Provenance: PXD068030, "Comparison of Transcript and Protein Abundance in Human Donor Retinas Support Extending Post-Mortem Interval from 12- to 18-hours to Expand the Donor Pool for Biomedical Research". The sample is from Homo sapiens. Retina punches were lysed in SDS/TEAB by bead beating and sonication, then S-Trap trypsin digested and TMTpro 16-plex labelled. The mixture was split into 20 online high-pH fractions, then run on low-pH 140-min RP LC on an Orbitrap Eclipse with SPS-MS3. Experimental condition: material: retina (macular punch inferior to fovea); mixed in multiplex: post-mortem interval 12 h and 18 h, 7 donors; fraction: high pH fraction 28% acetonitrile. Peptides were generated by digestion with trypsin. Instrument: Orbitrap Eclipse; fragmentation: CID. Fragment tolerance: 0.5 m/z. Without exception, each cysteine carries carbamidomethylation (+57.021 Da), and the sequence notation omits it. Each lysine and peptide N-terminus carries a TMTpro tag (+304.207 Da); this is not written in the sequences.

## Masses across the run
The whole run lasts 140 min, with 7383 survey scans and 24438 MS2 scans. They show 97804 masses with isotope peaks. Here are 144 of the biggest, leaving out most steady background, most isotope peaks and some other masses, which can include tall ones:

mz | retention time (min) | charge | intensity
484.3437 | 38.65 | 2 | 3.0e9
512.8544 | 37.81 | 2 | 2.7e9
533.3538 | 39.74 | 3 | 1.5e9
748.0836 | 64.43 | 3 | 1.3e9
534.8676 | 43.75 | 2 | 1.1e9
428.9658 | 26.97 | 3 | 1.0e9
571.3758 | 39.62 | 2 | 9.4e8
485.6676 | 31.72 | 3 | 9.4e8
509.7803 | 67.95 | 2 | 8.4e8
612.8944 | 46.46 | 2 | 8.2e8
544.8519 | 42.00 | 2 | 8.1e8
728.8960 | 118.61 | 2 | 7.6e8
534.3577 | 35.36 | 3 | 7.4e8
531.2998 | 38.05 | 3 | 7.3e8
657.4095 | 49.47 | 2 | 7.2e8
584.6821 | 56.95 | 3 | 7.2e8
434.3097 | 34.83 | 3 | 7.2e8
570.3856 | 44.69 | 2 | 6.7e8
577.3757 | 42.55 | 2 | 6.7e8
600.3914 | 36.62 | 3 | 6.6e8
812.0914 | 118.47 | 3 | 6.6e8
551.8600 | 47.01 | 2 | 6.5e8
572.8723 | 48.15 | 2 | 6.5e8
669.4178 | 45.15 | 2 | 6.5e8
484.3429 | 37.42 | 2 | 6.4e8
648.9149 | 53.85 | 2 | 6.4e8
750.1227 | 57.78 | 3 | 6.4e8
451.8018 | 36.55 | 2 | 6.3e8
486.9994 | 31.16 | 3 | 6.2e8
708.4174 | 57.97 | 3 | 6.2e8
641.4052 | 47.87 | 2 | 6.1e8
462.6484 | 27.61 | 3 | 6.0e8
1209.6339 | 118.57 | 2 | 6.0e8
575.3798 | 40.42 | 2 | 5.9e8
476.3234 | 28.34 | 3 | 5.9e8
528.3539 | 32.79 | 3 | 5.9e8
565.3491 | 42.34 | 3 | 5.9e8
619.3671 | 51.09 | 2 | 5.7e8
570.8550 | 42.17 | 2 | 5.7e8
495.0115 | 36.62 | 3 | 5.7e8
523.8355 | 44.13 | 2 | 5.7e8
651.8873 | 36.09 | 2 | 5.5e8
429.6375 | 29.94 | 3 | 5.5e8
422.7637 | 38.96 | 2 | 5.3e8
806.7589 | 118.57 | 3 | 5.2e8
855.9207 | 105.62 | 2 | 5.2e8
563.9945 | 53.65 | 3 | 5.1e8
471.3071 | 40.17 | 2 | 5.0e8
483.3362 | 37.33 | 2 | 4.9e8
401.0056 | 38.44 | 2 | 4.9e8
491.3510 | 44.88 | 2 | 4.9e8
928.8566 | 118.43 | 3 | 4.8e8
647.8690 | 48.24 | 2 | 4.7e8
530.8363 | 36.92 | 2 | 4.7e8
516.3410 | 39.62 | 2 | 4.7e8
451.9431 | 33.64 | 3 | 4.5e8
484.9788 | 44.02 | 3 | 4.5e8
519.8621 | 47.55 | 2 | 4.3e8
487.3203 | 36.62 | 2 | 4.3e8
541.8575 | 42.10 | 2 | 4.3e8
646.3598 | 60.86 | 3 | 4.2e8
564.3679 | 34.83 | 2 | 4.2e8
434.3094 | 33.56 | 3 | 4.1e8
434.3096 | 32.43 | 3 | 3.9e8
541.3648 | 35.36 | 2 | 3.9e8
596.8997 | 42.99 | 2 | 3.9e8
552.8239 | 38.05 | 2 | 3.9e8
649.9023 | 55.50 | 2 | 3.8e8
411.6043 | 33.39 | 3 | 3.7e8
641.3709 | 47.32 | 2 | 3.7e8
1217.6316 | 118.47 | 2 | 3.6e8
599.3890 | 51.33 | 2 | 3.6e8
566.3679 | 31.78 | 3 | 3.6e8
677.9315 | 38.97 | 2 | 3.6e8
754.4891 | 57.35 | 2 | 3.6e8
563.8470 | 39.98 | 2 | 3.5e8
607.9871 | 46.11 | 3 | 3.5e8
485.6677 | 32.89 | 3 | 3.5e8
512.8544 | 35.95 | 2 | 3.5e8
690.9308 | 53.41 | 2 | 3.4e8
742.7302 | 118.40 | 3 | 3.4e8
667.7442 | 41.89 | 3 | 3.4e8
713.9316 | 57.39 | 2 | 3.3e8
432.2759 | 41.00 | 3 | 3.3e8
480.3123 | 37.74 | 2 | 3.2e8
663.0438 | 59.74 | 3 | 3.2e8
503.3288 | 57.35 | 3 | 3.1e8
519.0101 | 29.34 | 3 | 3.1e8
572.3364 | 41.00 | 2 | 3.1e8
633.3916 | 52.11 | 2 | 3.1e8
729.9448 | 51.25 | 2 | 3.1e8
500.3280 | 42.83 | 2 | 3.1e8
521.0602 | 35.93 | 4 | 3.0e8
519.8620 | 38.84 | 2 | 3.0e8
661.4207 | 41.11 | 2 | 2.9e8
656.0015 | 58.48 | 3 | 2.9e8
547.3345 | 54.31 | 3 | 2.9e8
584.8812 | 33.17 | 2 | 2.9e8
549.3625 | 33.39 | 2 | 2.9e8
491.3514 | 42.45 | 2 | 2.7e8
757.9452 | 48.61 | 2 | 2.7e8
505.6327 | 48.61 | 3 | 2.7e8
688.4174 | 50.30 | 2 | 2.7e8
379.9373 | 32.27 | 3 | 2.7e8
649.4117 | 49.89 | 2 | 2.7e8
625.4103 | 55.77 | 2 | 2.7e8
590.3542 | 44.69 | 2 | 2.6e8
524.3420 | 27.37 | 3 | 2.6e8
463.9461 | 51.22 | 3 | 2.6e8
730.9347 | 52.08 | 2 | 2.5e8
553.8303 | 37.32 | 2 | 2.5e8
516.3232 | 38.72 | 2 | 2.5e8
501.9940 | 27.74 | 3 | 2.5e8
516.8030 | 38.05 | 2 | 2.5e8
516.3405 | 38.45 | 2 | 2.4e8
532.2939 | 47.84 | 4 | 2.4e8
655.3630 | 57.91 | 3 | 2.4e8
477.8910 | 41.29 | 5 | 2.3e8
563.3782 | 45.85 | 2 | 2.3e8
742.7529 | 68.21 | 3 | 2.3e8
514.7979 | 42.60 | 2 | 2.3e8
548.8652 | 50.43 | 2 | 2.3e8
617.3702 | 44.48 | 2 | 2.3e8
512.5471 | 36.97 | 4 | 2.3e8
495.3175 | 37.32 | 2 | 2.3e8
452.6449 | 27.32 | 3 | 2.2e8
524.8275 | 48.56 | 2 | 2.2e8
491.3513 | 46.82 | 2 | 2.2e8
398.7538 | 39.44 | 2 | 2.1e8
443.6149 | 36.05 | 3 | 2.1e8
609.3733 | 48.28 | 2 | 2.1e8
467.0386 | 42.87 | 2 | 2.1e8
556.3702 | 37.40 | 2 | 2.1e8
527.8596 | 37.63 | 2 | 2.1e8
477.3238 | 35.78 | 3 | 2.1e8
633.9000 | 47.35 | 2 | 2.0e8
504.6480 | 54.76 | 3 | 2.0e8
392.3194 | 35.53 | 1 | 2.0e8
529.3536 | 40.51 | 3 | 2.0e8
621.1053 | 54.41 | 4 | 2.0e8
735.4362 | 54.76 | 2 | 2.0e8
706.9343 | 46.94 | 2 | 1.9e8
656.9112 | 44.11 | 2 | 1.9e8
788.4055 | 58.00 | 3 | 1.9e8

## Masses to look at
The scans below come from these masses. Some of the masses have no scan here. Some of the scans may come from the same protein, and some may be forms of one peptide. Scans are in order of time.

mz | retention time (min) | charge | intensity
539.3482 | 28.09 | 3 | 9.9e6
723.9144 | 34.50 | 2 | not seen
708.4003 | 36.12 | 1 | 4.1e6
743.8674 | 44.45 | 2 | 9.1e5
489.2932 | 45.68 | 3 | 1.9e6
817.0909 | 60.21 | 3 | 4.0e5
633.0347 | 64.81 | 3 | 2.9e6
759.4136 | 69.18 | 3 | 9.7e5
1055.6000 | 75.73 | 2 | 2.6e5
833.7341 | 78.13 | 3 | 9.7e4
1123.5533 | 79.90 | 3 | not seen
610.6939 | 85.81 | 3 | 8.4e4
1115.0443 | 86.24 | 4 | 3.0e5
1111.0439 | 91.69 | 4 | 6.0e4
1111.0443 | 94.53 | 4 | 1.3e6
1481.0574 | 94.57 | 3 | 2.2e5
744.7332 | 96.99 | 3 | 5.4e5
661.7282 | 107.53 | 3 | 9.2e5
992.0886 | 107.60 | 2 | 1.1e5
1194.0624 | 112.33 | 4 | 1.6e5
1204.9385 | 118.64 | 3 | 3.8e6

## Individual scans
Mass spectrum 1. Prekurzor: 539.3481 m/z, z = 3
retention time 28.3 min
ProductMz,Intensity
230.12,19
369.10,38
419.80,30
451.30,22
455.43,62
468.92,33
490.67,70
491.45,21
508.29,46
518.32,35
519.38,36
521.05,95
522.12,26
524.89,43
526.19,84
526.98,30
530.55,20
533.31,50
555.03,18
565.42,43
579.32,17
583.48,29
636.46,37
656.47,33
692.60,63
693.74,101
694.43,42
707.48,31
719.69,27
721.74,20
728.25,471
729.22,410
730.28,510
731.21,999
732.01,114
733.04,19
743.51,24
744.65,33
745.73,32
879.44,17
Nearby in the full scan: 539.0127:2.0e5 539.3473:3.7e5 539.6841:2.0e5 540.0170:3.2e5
Match: KTAAAGGK
Reliability: 0.90
Protein: Histone H1.10 (H1-10, Q92522)
Peaks accounted for:
b2++	419.80
y1	451.30
b3++	455.43
y2	508.29
b5++	526.19
y3	565.42
b7++	583.48
y4	636.46
y5	707.48

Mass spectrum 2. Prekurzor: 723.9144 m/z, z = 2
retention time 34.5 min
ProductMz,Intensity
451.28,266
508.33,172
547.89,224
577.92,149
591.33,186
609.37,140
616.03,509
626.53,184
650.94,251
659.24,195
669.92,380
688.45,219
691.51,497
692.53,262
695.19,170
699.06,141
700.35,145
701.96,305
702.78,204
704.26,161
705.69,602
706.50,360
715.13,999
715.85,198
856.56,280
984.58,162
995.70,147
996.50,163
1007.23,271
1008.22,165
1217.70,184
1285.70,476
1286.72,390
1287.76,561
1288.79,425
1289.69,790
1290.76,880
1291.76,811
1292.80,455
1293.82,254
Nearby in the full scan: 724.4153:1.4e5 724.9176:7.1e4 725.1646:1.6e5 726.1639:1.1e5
Match: GTGANGSFK
Reliability: 0.98
Protein: Histone H1.10 (H1-10, Q92522)
Peaks accounted for:
y1	451.28
b4	591.33
b5-NH3	688.45
b5	705.69
b5 isotope	706.50
precursor-H2O++	715.13
y5	856.56
y7	984.58
b8	996.50

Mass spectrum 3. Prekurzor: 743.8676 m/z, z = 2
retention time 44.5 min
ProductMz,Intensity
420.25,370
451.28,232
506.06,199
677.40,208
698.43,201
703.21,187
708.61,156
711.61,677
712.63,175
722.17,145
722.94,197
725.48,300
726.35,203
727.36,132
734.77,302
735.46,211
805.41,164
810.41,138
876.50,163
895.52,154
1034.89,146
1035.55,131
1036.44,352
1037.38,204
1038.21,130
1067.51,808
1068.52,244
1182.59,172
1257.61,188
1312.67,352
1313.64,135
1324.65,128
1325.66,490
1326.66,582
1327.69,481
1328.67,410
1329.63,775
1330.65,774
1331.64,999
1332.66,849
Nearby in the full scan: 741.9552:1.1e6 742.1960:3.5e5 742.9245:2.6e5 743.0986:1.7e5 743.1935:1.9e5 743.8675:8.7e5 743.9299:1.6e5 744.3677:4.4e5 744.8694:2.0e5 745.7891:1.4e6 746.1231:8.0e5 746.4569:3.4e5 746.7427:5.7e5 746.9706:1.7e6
Match: DSGIQACFER
Reliability: 0.99
Protein: Guanine nucleotide-binding protein G(t) subunit alpha-1 (GNAT1, P11488)
Peaks accounted for:
b1	420.25
y3	451.28
b4	677.40
precursor-H2O++	734.77
b5	805.41
y6	810.41
b6	876.50
b7	1036.44
b7 isotope	1037.38
y9	1067.51
y9 isotope	1068.52
b9	1312.67
b9 isotope	1313.64

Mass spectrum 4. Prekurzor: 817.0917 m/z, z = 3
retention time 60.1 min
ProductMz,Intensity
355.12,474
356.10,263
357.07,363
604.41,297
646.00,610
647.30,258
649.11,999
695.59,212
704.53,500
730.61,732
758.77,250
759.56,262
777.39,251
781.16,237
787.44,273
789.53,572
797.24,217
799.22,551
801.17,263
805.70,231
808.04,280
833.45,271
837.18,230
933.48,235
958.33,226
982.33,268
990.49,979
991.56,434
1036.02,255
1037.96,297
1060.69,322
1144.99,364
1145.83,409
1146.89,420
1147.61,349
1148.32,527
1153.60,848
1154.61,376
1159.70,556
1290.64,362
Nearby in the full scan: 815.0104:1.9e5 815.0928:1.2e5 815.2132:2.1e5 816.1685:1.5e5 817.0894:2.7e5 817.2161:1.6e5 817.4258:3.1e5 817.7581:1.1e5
Match: DALTQINVHYGGVQNLCSR
Reliability: 0.99
Protein: Plasma membrane calcium-transporting ATPase 4 (ATP2B4, P23634)
Peaks accounted for:
b3	604.41
y11++	646.00
b9++	649.11
y12++	695.59
b10++	730.61
b11++	758.77
y6	777.39
b12++	787.44
b5	833.45
b13++	837.18
y8	933.48
b15++	958.33
y9	990.49
y9 isotope	991.56
b7	1060.69
y10	1153.60
y10 isotope	1154.61
b8	1159.70
y11	1290.64

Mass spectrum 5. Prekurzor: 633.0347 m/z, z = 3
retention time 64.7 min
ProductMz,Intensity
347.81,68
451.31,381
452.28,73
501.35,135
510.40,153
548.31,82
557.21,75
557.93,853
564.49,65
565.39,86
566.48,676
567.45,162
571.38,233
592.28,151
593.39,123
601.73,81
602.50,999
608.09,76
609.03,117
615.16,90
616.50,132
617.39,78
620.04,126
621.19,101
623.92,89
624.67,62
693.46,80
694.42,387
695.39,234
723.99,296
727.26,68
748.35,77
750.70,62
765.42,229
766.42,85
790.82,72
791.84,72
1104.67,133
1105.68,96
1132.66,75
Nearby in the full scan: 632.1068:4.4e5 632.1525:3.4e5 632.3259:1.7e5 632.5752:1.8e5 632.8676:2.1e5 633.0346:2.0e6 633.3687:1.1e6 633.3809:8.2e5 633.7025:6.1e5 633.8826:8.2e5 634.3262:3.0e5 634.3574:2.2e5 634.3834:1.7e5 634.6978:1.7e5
Match: LSALNESLAQDK
Reliability: 0.90
Protein: Rootletin (CROCC, Q5TZA2) (or a close relative)
Peaks accounted for:
y3++	347.81
y1	451.31
y1 isotope	452.28
b7-H2O++	501.35
b7++	510.40
b8-H2O++	557.93
y2	566.48
y2 isotope	567.45
b9++	602.50
y3	694.42
b11++	723.99
y4-NH3	748.35
y4	765.42
y4 isotope	766.42
b8	1132.66

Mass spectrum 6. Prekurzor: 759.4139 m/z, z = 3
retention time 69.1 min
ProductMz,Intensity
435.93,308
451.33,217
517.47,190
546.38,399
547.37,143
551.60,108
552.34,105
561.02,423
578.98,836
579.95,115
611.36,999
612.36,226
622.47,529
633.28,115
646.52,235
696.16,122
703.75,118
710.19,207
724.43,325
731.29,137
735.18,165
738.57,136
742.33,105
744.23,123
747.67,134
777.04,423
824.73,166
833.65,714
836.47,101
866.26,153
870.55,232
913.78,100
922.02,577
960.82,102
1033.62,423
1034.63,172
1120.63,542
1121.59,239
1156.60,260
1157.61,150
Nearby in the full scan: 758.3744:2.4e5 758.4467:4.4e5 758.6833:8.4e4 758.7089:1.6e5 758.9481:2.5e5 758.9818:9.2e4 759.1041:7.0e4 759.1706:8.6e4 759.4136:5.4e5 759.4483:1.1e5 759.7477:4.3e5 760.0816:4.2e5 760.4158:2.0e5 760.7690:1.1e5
Match: LQPQVYSPGDYICK
Reliability: 0.99
Protein: Cyclic nucleotide-gated channel alpha-1 (CNGA1, P29973)
Peaks accounted for:
b5++	435.93
y1	451.33
b6++	517.47
b2	546.38
b2 isotope	547.37
b7++	561.02
y7++	578.98
y2	611.36
y2 isotope	612.36
y8++	622.47
y9++	703.75
y3	724.43
b11++	777.04
b12++	833.65
y12++	866.26
b5	870.55
b13++	913.78
b6	1033.62
b6 isotope	1034.63
b7	1120.63
b7 isotope	1121.59
y7	1156.60
y7 isotope	1157.61

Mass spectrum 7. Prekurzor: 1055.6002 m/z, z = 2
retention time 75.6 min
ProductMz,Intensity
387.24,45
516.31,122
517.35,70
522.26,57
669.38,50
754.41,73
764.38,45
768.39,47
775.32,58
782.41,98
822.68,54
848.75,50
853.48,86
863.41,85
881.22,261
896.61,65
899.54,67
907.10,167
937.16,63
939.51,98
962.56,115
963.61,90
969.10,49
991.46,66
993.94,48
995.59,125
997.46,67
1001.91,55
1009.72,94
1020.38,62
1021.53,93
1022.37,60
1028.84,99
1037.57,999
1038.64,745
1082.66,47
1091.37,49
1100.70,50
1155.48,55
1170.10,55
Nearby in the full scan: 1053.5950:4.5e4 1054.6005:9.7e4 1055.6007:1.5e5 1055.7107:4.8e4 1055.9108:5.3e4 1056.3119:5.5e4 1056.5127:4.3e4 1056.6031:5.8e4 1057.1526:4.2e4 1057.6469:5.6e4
Match: AGLGSITSVRFLGDQQR selected as M+1
Reliability: 0.40
Other candidates: SYSGSIQSLTSVGSK selected as M+1 (confidence 0.20)
More than one peptide fits the precursor and some of the fragments.
Protein: Lysine-specific demethylase 3A (KDM3A, Q9Y4C1), if the peptide is right
Peaks accounted for (first sequence):
y14++ or b13++	782.41
y7	863.41
b8	991.46
y9-H2O	1100.70

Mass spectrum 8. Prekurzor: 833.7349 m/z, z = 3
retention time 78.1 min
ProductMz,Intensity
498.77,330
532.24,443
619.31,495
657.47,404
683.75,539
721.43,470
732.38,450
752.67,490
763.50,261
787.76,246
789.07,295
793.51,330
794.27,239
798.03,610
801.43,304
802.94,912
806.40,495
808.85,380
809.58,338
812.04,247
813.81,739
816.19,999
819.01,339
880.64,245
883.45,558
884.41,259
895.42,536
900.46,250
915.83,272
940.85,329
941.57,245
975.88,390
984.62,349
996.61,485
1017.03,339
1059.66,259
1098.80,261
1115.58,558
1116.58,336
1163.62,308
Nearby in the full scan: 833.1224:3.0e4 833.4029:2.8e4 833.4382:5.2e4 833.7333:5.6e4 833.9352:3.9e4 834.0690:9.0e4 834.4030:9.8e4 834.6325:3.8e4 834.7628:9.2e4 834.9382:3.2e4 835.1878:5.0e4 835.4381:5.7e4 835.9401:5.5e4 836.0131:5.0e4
Match: ASEYQLN(+0.98)DSAGYYLSDLER
Reliability: 0.85
Protein: Guanine nucleotide-binding protein G(t) subunit alpha-1 (GNAT1, P11488)
Peaks accounted for:
y4	532.24
y5	619.31
b9++	657.47
b11++	721.43
y6	732.38
y13++	752.67
b12++	802.94
y14++	808.85
b5	883.45
y7	895.42
b14++	940.85
b15++	984.62
b6	996.61
b17++	1098.80
y9	1115.58
y9 isotope	1116.58

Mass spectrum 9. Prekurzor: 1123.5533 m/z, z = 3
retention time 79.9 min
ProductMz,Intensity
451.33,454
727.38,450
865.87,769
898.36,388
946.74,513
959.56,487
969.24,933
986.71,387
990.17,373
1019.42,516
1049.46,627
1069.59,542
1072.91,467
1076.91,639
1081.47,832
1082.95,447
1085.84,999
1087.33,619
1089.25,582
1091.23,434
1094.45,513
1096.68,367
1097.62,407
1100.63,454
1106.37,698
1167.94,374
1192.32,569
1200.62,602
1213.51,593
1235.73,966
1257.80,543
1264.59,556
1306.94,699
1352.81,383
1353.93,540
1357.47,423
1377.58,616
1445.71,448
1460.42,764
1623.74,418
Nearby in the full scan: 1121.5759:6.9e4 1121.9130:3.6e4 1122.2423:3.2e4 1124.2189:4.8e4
Match: AHLSICFPDYDGPNTYEDAGNYIK
Reliability: 0.90
Protein: Guanine nucleotide-binding protein G(t) subunit alpha-1 (GNAT1, P11488)
Peaks accounted for:
y1	451.33
y3	727.38
y5	898.36
b14++	946.74
b6	986.71
y18++	1192.32
b18++	1200.62
y8	1213.51
b20++	1264.59
b11	1623.74

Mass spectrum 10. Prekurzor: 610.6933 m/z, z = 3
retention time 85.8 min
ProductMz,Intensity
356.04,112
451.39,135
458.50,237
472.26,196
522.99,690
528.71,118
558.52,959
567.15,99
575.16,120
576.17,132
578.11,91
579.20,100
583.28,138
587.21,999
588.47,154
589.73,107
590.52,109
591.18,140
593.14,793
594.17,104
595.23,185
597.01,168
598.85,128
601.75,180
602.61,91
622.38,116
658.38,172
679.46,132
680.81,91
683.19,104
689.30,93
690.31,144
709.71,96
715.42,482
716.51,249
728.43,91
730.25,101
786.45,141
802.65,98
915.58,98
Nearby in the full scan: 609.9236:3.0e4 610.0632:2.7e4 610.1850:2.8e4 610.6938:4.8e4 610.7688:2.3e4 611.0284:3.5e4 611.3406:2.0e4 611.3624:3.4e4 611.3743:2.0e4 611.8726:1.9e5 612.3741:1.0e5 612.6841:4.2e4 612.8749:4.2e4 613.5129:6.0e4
Match: TVALLLEAGADPSLR
Reliability: 0.99
Protein: Ankyrin repeat domain-containing protein 29 (ANKRD29, Q8N6D5)
Peaks accounted for:
y9++ or b6++	458.50
y4	472.26
b7++	522.99
b8++	558.52
y5 or b9++	587.21
b10++	622.38
y6	658.38
y7	715.42
y7 isotope	716.51
b12++	728.43
y8	786.45
b5	802.65
b6	915.58

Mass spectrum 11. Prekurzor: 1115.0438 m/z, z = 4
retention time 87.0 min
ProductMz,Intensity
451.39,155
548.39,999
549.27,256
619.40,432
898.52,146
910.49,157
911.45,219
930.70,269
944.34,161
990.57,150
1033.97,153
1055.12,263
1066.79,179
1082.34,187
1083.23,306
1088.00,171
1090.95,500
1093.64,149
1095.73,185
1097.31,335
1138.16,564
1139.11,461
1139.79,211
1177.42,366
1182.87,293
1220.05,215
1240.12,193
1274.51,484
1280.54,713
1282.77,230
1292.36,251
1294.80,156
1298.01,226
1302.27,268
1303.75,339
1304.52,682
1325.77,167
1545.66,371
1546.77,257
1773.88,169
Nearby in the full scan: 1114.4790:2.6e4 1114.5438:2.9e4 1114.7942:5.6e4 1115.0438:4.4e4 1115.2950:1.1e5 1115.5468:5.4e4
Match: SIQYTDAGEYICTASNTIGQDSQSM(+15.99)YLEVQYAPK selected as M+1
Reliability: 0.85
Protein: Neural cell adhesion molecule 1 (NCAM1, P13591)
Peaks accounted for:
y1	451.39
y2	548.39
y2 isotope	549.27
y3	619.40
y5	910.49
b17++	1090.95
b18-H2O++	1138.16
y21++	1325.77
b11	1545.66
b11 isotope	1546.77
b29++	1773.88

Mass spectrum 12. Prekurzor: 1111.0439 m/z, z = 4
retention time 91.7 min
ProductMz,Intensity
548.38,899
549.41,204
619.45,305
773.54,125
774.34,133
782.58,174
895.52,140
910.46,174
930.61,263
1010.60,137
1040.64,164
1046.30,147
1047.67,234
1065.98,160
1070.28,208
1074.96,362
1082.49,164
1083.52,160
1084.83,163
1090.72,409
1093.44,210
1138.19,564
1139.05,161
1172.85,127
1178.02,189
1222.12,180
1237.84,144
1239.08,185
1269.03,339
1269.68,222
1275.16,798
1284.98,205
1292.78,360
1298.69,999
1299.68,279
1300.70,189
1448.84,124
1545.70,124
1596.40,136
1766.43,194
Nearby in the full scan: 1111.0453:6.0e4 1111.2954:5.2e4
Match: SIQYTDAGEYICTASNTIGQDSQSMYLEVQYAPK selected as M+1
Reliability: 0.65
Other candidates: SIQYTDAGEYICTASN(+0.98)TIGQDSQSMYLEVQYAPK (confidence 0.10)
Protein: Neural cell adhesion molecule 1 (NCAM1, P13591), if the peptide is right
Peaks accounted for (first sequence):
y2	548.38
y2 isotope	549.41
y3	619.45
y10++ or b11++	773.54
y4	782.58
y5	910.46
y15++	1046.30
y16++	1074.96
b17++	1090.72
b18-H2O++	1138.19
y18-H2O++	1172.85
y19++	1239.08
b9	1269.68
b11 or y10	1545.70

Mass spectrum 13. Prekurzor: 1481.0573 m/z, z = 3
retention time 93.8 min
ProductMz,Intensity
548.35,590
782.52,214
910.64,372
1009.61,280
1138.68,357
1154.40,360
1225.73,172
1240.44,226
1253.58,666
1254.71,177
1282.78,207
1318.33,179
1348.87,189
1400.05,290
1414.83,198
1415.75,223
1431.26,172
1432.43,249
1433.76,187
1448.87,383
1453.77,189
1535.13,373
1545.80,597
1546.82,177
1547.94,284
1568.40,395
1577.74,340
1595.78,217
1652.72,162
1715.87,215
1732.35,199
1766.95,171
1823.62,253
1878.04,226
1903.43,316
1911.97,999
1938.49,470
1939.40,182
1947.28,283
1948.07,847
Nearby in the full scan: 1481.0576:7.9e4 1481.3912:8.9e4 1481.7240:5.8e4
Match: SIQYTDAGEYICTASN(+0.98)TIGQDSQSMYLEVQYAPK
Reliability: 0.45
Other candidates: SIQ(+0.98)YTDAGEYICTASNTIGQDSQSMYLEVQYAPK (confidence 0.20); SIQYTDAGEYICTASNTIGQ(+0.98)DSQSMYLEVQYAPK (confidence 0.10); SIQYTDAGEYICTASNTIGQDSQ(+0.98)SMYLEVQYAPK (confidence 0.05)
These differ only in where the modification sits.
Protein: Neural cell adhesion molecule 1 (NCAM1, P13591), if the peptide is right
Peaks accounted for (first sequence):
y2	548.35
y4	782.52
y5	910.64
y6	1009.61
y7	1138.68
b20++	1240.44
y20++	1282.78
y21++	1318.33
y9	1414.83
b10-NH3	1415.75
y23++ or b24++	1448.87
y10 or b11	1545.80
y25-H2O++	1577.74
b26++	1595.78
b27++	1652.72
y30++	1823.62
b14	1878.04
b31++	1911.97
b32-H2O++	1938.49
b32++	1947.28

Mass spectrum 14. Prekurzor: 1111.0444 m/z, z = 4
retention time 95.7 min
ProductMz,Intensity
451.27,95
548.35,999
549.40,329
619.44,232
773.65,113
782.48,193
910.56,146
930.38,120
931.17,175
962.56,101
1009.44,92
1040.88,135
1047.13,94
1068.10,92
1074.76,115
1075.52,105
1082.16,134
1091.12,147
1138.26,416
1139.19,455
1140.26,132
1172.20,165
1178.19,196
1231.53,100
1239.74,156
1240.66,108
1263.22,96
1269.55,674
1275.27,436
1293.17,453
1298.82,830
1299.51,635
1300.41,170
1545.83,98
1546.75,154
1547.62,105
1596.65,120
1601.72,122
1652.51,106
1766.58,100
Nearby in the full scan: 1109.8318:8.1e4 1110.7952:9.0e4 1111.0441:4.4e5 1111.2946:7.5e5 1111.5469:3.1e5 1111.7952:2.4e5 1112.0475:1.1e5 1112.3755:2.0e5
Match: SIQYTDAGEYICTASNTIGQDSQSMYLEVQYAPK selected as M+1
Reliability: 0.75
Other candidates: SIQYTDAGEYICTASN(+0.98)TIGQDSQSMYLEVQYAPK (confidence 0.05)
The 1 Da shift has two readings: isotope or deamidation.
Protein: Neural cell adhesion molecule 1 (NCAM1, P13591)
Peaks accounted for (first sequence):
y1	451.27
y2	548.35
y2 isotope	549.40
y3	619.44
y10++ or b11++	773.65
y4	782.48
y5	910.56
y6	1009.44
y16++	1074.76
b18-H2O++	1138.26
b20++	1239.74
b9	1269.55
y10	1545.83

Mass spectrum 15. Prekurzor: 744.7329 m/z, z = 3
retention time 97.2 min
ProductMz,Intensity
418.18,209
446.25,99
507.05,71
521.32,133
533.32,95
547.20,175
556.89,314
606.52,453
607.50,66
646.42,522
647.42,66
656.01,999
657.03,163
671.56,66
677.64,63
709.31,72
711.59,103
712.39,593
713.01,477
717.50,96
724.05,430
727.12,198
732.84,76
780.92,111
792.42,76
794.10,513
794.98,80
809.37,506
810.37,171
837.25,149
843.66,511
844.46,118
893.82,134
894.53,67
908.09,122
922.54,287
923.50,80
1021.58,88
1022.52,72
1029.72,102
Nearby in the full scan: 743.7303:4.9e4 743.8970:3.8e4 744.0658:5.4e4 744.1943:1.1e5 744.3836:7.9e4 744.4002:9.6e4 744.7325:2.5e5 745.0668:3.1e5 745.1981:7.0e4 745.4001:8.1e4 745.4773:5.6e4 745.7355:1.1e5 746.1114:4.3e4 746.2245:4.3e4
Match: GSTTATFAAVVLYVENER
Reliability: 0.90
Protein: Glucose-6-phosphate 1-dehydrogenase (G6PD, P11413)
Peaks accounted for:
y3	418.18
b8++	521.32
y4	547.20
b9++	556.89
b10++	606.52
y5	646.42
y5 isotope	647.42
b11++	656.01
b12++	712.39
y6-NH3	792.42
b13++	794.10
y6	809.37
y6 isotope	810.37
b14++	843.66
b15++	908.09
y7	922.54
y7 isotope	923.50
y8	1021.58
y8 isotope	1022.52
b17++	1029.72

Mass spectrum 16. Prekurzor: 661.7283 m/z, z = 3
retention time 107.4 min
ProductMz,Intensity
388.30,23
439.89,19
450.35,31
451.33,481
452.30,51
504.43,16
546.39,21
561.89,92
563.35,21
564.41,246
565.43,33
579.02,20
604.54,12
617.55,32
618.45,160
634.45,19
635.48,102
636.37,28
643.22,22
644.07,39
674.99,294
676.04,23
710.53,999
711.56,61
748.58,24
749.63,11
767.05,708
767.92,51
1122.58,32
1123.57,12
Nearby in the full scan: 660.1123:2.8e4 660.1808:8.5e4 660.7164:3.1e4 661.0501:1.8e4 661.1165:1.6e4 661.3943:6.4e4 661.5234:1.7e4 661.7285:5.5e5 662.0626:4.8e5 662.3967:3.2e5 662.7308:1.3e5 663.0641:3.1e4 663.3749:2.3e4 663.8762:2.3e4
Match: LAM(+15.99)LEEDLLALK
Reliability: 0.99
Protein: 3-hydroxyisobutyryl-CoA hydrolase, mitochondrial (HIBCH, Q6NVY1)
Peaks accounted for:
y1	451.33
y1 isotope	452.30
y2-H2O	546.39
b7++	561.89
y2	564.41
y2 isotope	565.43
y3	635.48
b10++	710.53
y4	748.58
y4 isotope	749.63
b11++	767.05
b7	1122.58
b7 isotope	1123.57

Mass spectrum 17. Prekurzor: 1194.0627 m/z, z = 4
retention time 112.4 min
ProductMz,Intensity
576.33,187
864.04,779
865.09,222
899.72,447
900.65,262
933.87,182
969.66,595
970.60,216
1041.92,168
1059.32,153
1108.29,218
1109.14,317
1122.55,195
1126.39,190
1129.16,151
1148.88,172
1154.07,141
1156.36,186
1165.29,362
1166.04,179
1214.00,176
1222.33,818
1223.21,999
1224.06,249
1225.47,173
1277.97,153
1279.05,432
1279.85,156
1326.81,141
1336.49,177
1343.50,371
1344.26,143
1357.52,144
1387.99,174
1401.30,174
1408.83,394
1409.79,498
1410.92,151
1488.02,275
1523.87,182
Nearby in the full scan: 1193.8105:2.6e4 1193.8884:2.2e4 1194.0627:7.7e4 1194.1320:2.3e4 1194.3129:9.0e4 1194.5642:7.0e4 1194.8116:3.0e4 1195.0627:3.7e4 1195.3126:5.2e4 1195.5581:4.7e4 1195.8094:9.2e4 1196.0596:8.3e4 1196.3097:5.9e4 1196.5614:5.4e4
Match: TVFVEDMTEEQLASAMELPCGLTNLGNTCYMNATVQCIR selected as M+2
Reliability: 0.55
Protein: Ubiquitin carboxyl-terminal hydrolase 14 (USP14, P54578), if the peptide is right
Peaks accounted for:
y4	576.33
b12++	864.04
b13++	899.72
b7	1126.39
y21++	1222.33
y22++	1279.05
y23++	1343.50
y24++	1408.83
y26++	1488.02

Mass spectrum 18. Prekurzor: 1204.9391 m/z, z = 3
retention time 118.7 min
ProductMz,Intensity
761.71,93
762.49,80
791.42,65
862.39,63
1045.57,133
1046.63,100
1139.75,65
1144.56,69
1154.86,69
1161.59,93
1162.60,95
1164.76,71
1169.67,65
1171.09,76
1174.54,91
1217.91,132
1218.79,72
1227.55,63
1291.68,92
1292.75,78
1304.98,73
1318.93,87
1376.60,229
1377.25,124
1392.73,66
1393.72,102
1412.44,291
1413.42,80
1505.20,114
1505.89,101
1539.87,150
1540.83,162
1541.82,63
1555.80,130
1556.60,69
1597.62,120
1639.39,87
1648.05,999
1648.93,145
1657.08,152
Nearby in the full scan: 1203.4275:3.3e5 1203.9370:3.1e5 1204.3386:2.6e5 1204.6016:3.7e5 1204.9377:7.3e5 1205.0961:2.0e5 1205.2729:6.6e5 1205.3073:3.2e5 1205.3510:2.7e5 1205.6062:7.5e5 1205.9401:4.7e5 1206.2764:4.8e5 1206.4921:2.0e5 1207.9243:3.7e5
Match: no confident match

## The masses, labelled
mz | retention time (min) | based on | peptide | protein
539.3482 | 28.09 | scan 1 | KTAAAGGK | H1-10
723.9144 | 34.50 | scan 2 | GTGANGSFK | H1-10
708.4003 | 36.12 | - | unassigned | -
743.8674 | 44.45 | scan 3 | DSGIQACFER | GNAT1
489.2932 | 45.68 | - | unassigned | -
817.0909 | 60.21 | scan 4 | DALTQINVHYGGVQNLCSR | ATP2B4
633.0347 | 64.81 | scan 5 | LSALNESLAQDK | CROCC (or a close relative)
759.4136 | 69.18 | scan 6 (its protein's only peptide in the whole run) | LQPQVYSPGDYICK | CNGA1 (rests on one peptide)
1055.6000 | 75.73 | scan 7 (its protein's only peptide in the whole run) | AGLGSITSVRFLGDQQR selected as M+1 (only a guess) | KDM3A, if the peptide is right (rests on one peptide)
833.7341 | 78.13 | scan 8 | ASEYQLN(+0.98)DSAGYYLSDLER | GNAT1
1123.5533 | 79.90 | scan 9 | AHLSICFPDYDGPNTYEDAGNYIK | GNAT1
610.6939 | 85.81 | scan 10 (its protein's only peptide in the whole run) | TVALLLEAGADPSLR | ANKRD29 (rests on one peptide)
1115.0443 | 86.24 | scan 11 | SIQYTDAGEYICTASNTIGQDSQSM(+15.99)YLEVQYAPK selected as M+1 | NCAM1
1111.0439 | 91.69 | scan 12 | SIQYTDAGEYICTASNTIGQDSQSMYLEVQYAPK selected as M+1 (uncertain) | NCAM1, if the peptide is right
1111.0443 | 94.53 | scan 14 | SIQYTDAGEYICTASNTIGQDSQSMYLEVQYAPK selected as M+1 (uncertain) | NCAM1
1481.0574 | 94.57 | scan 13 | SIQYTDAGEYICTASN(+0.98)TIGQDSQSMYLEVQYAPK (only a guess) | NCAM1, if the peptide is right
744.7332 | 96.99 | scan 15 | GSTTATFAAVVLYVENER | G6PD
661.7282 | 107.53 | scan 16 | LAM(+15.99)LEEDLLALK | HIBCH
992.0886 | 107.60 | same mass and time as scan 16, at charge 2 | LAM(+15.99)LEEDLLALK | HIBCH
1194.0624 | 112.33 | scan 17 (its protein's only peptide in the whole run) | TVFVEDMTEEQLASAMELPCGLTNLGNTCYMNATVQCIR selected as M+2 (uncertain) | USP14, if the peptide is right (rests on one peptide)
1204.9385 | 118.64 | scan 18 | unassigned | -

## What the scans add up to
- Scans 1 and 2: 2 peptides of Histone H1.10 (H1-10, Q92522). These scans cover residues 107-115 and 188-195 of its 213 residues.
- Scans 3, 8 and 9: 3 peptides of Guanine nucleotide-binding protein G(t) subunit alpha-1 (GNAT1, P11488). These scans cover residues 129-157 and 277-300 of its 350 residues.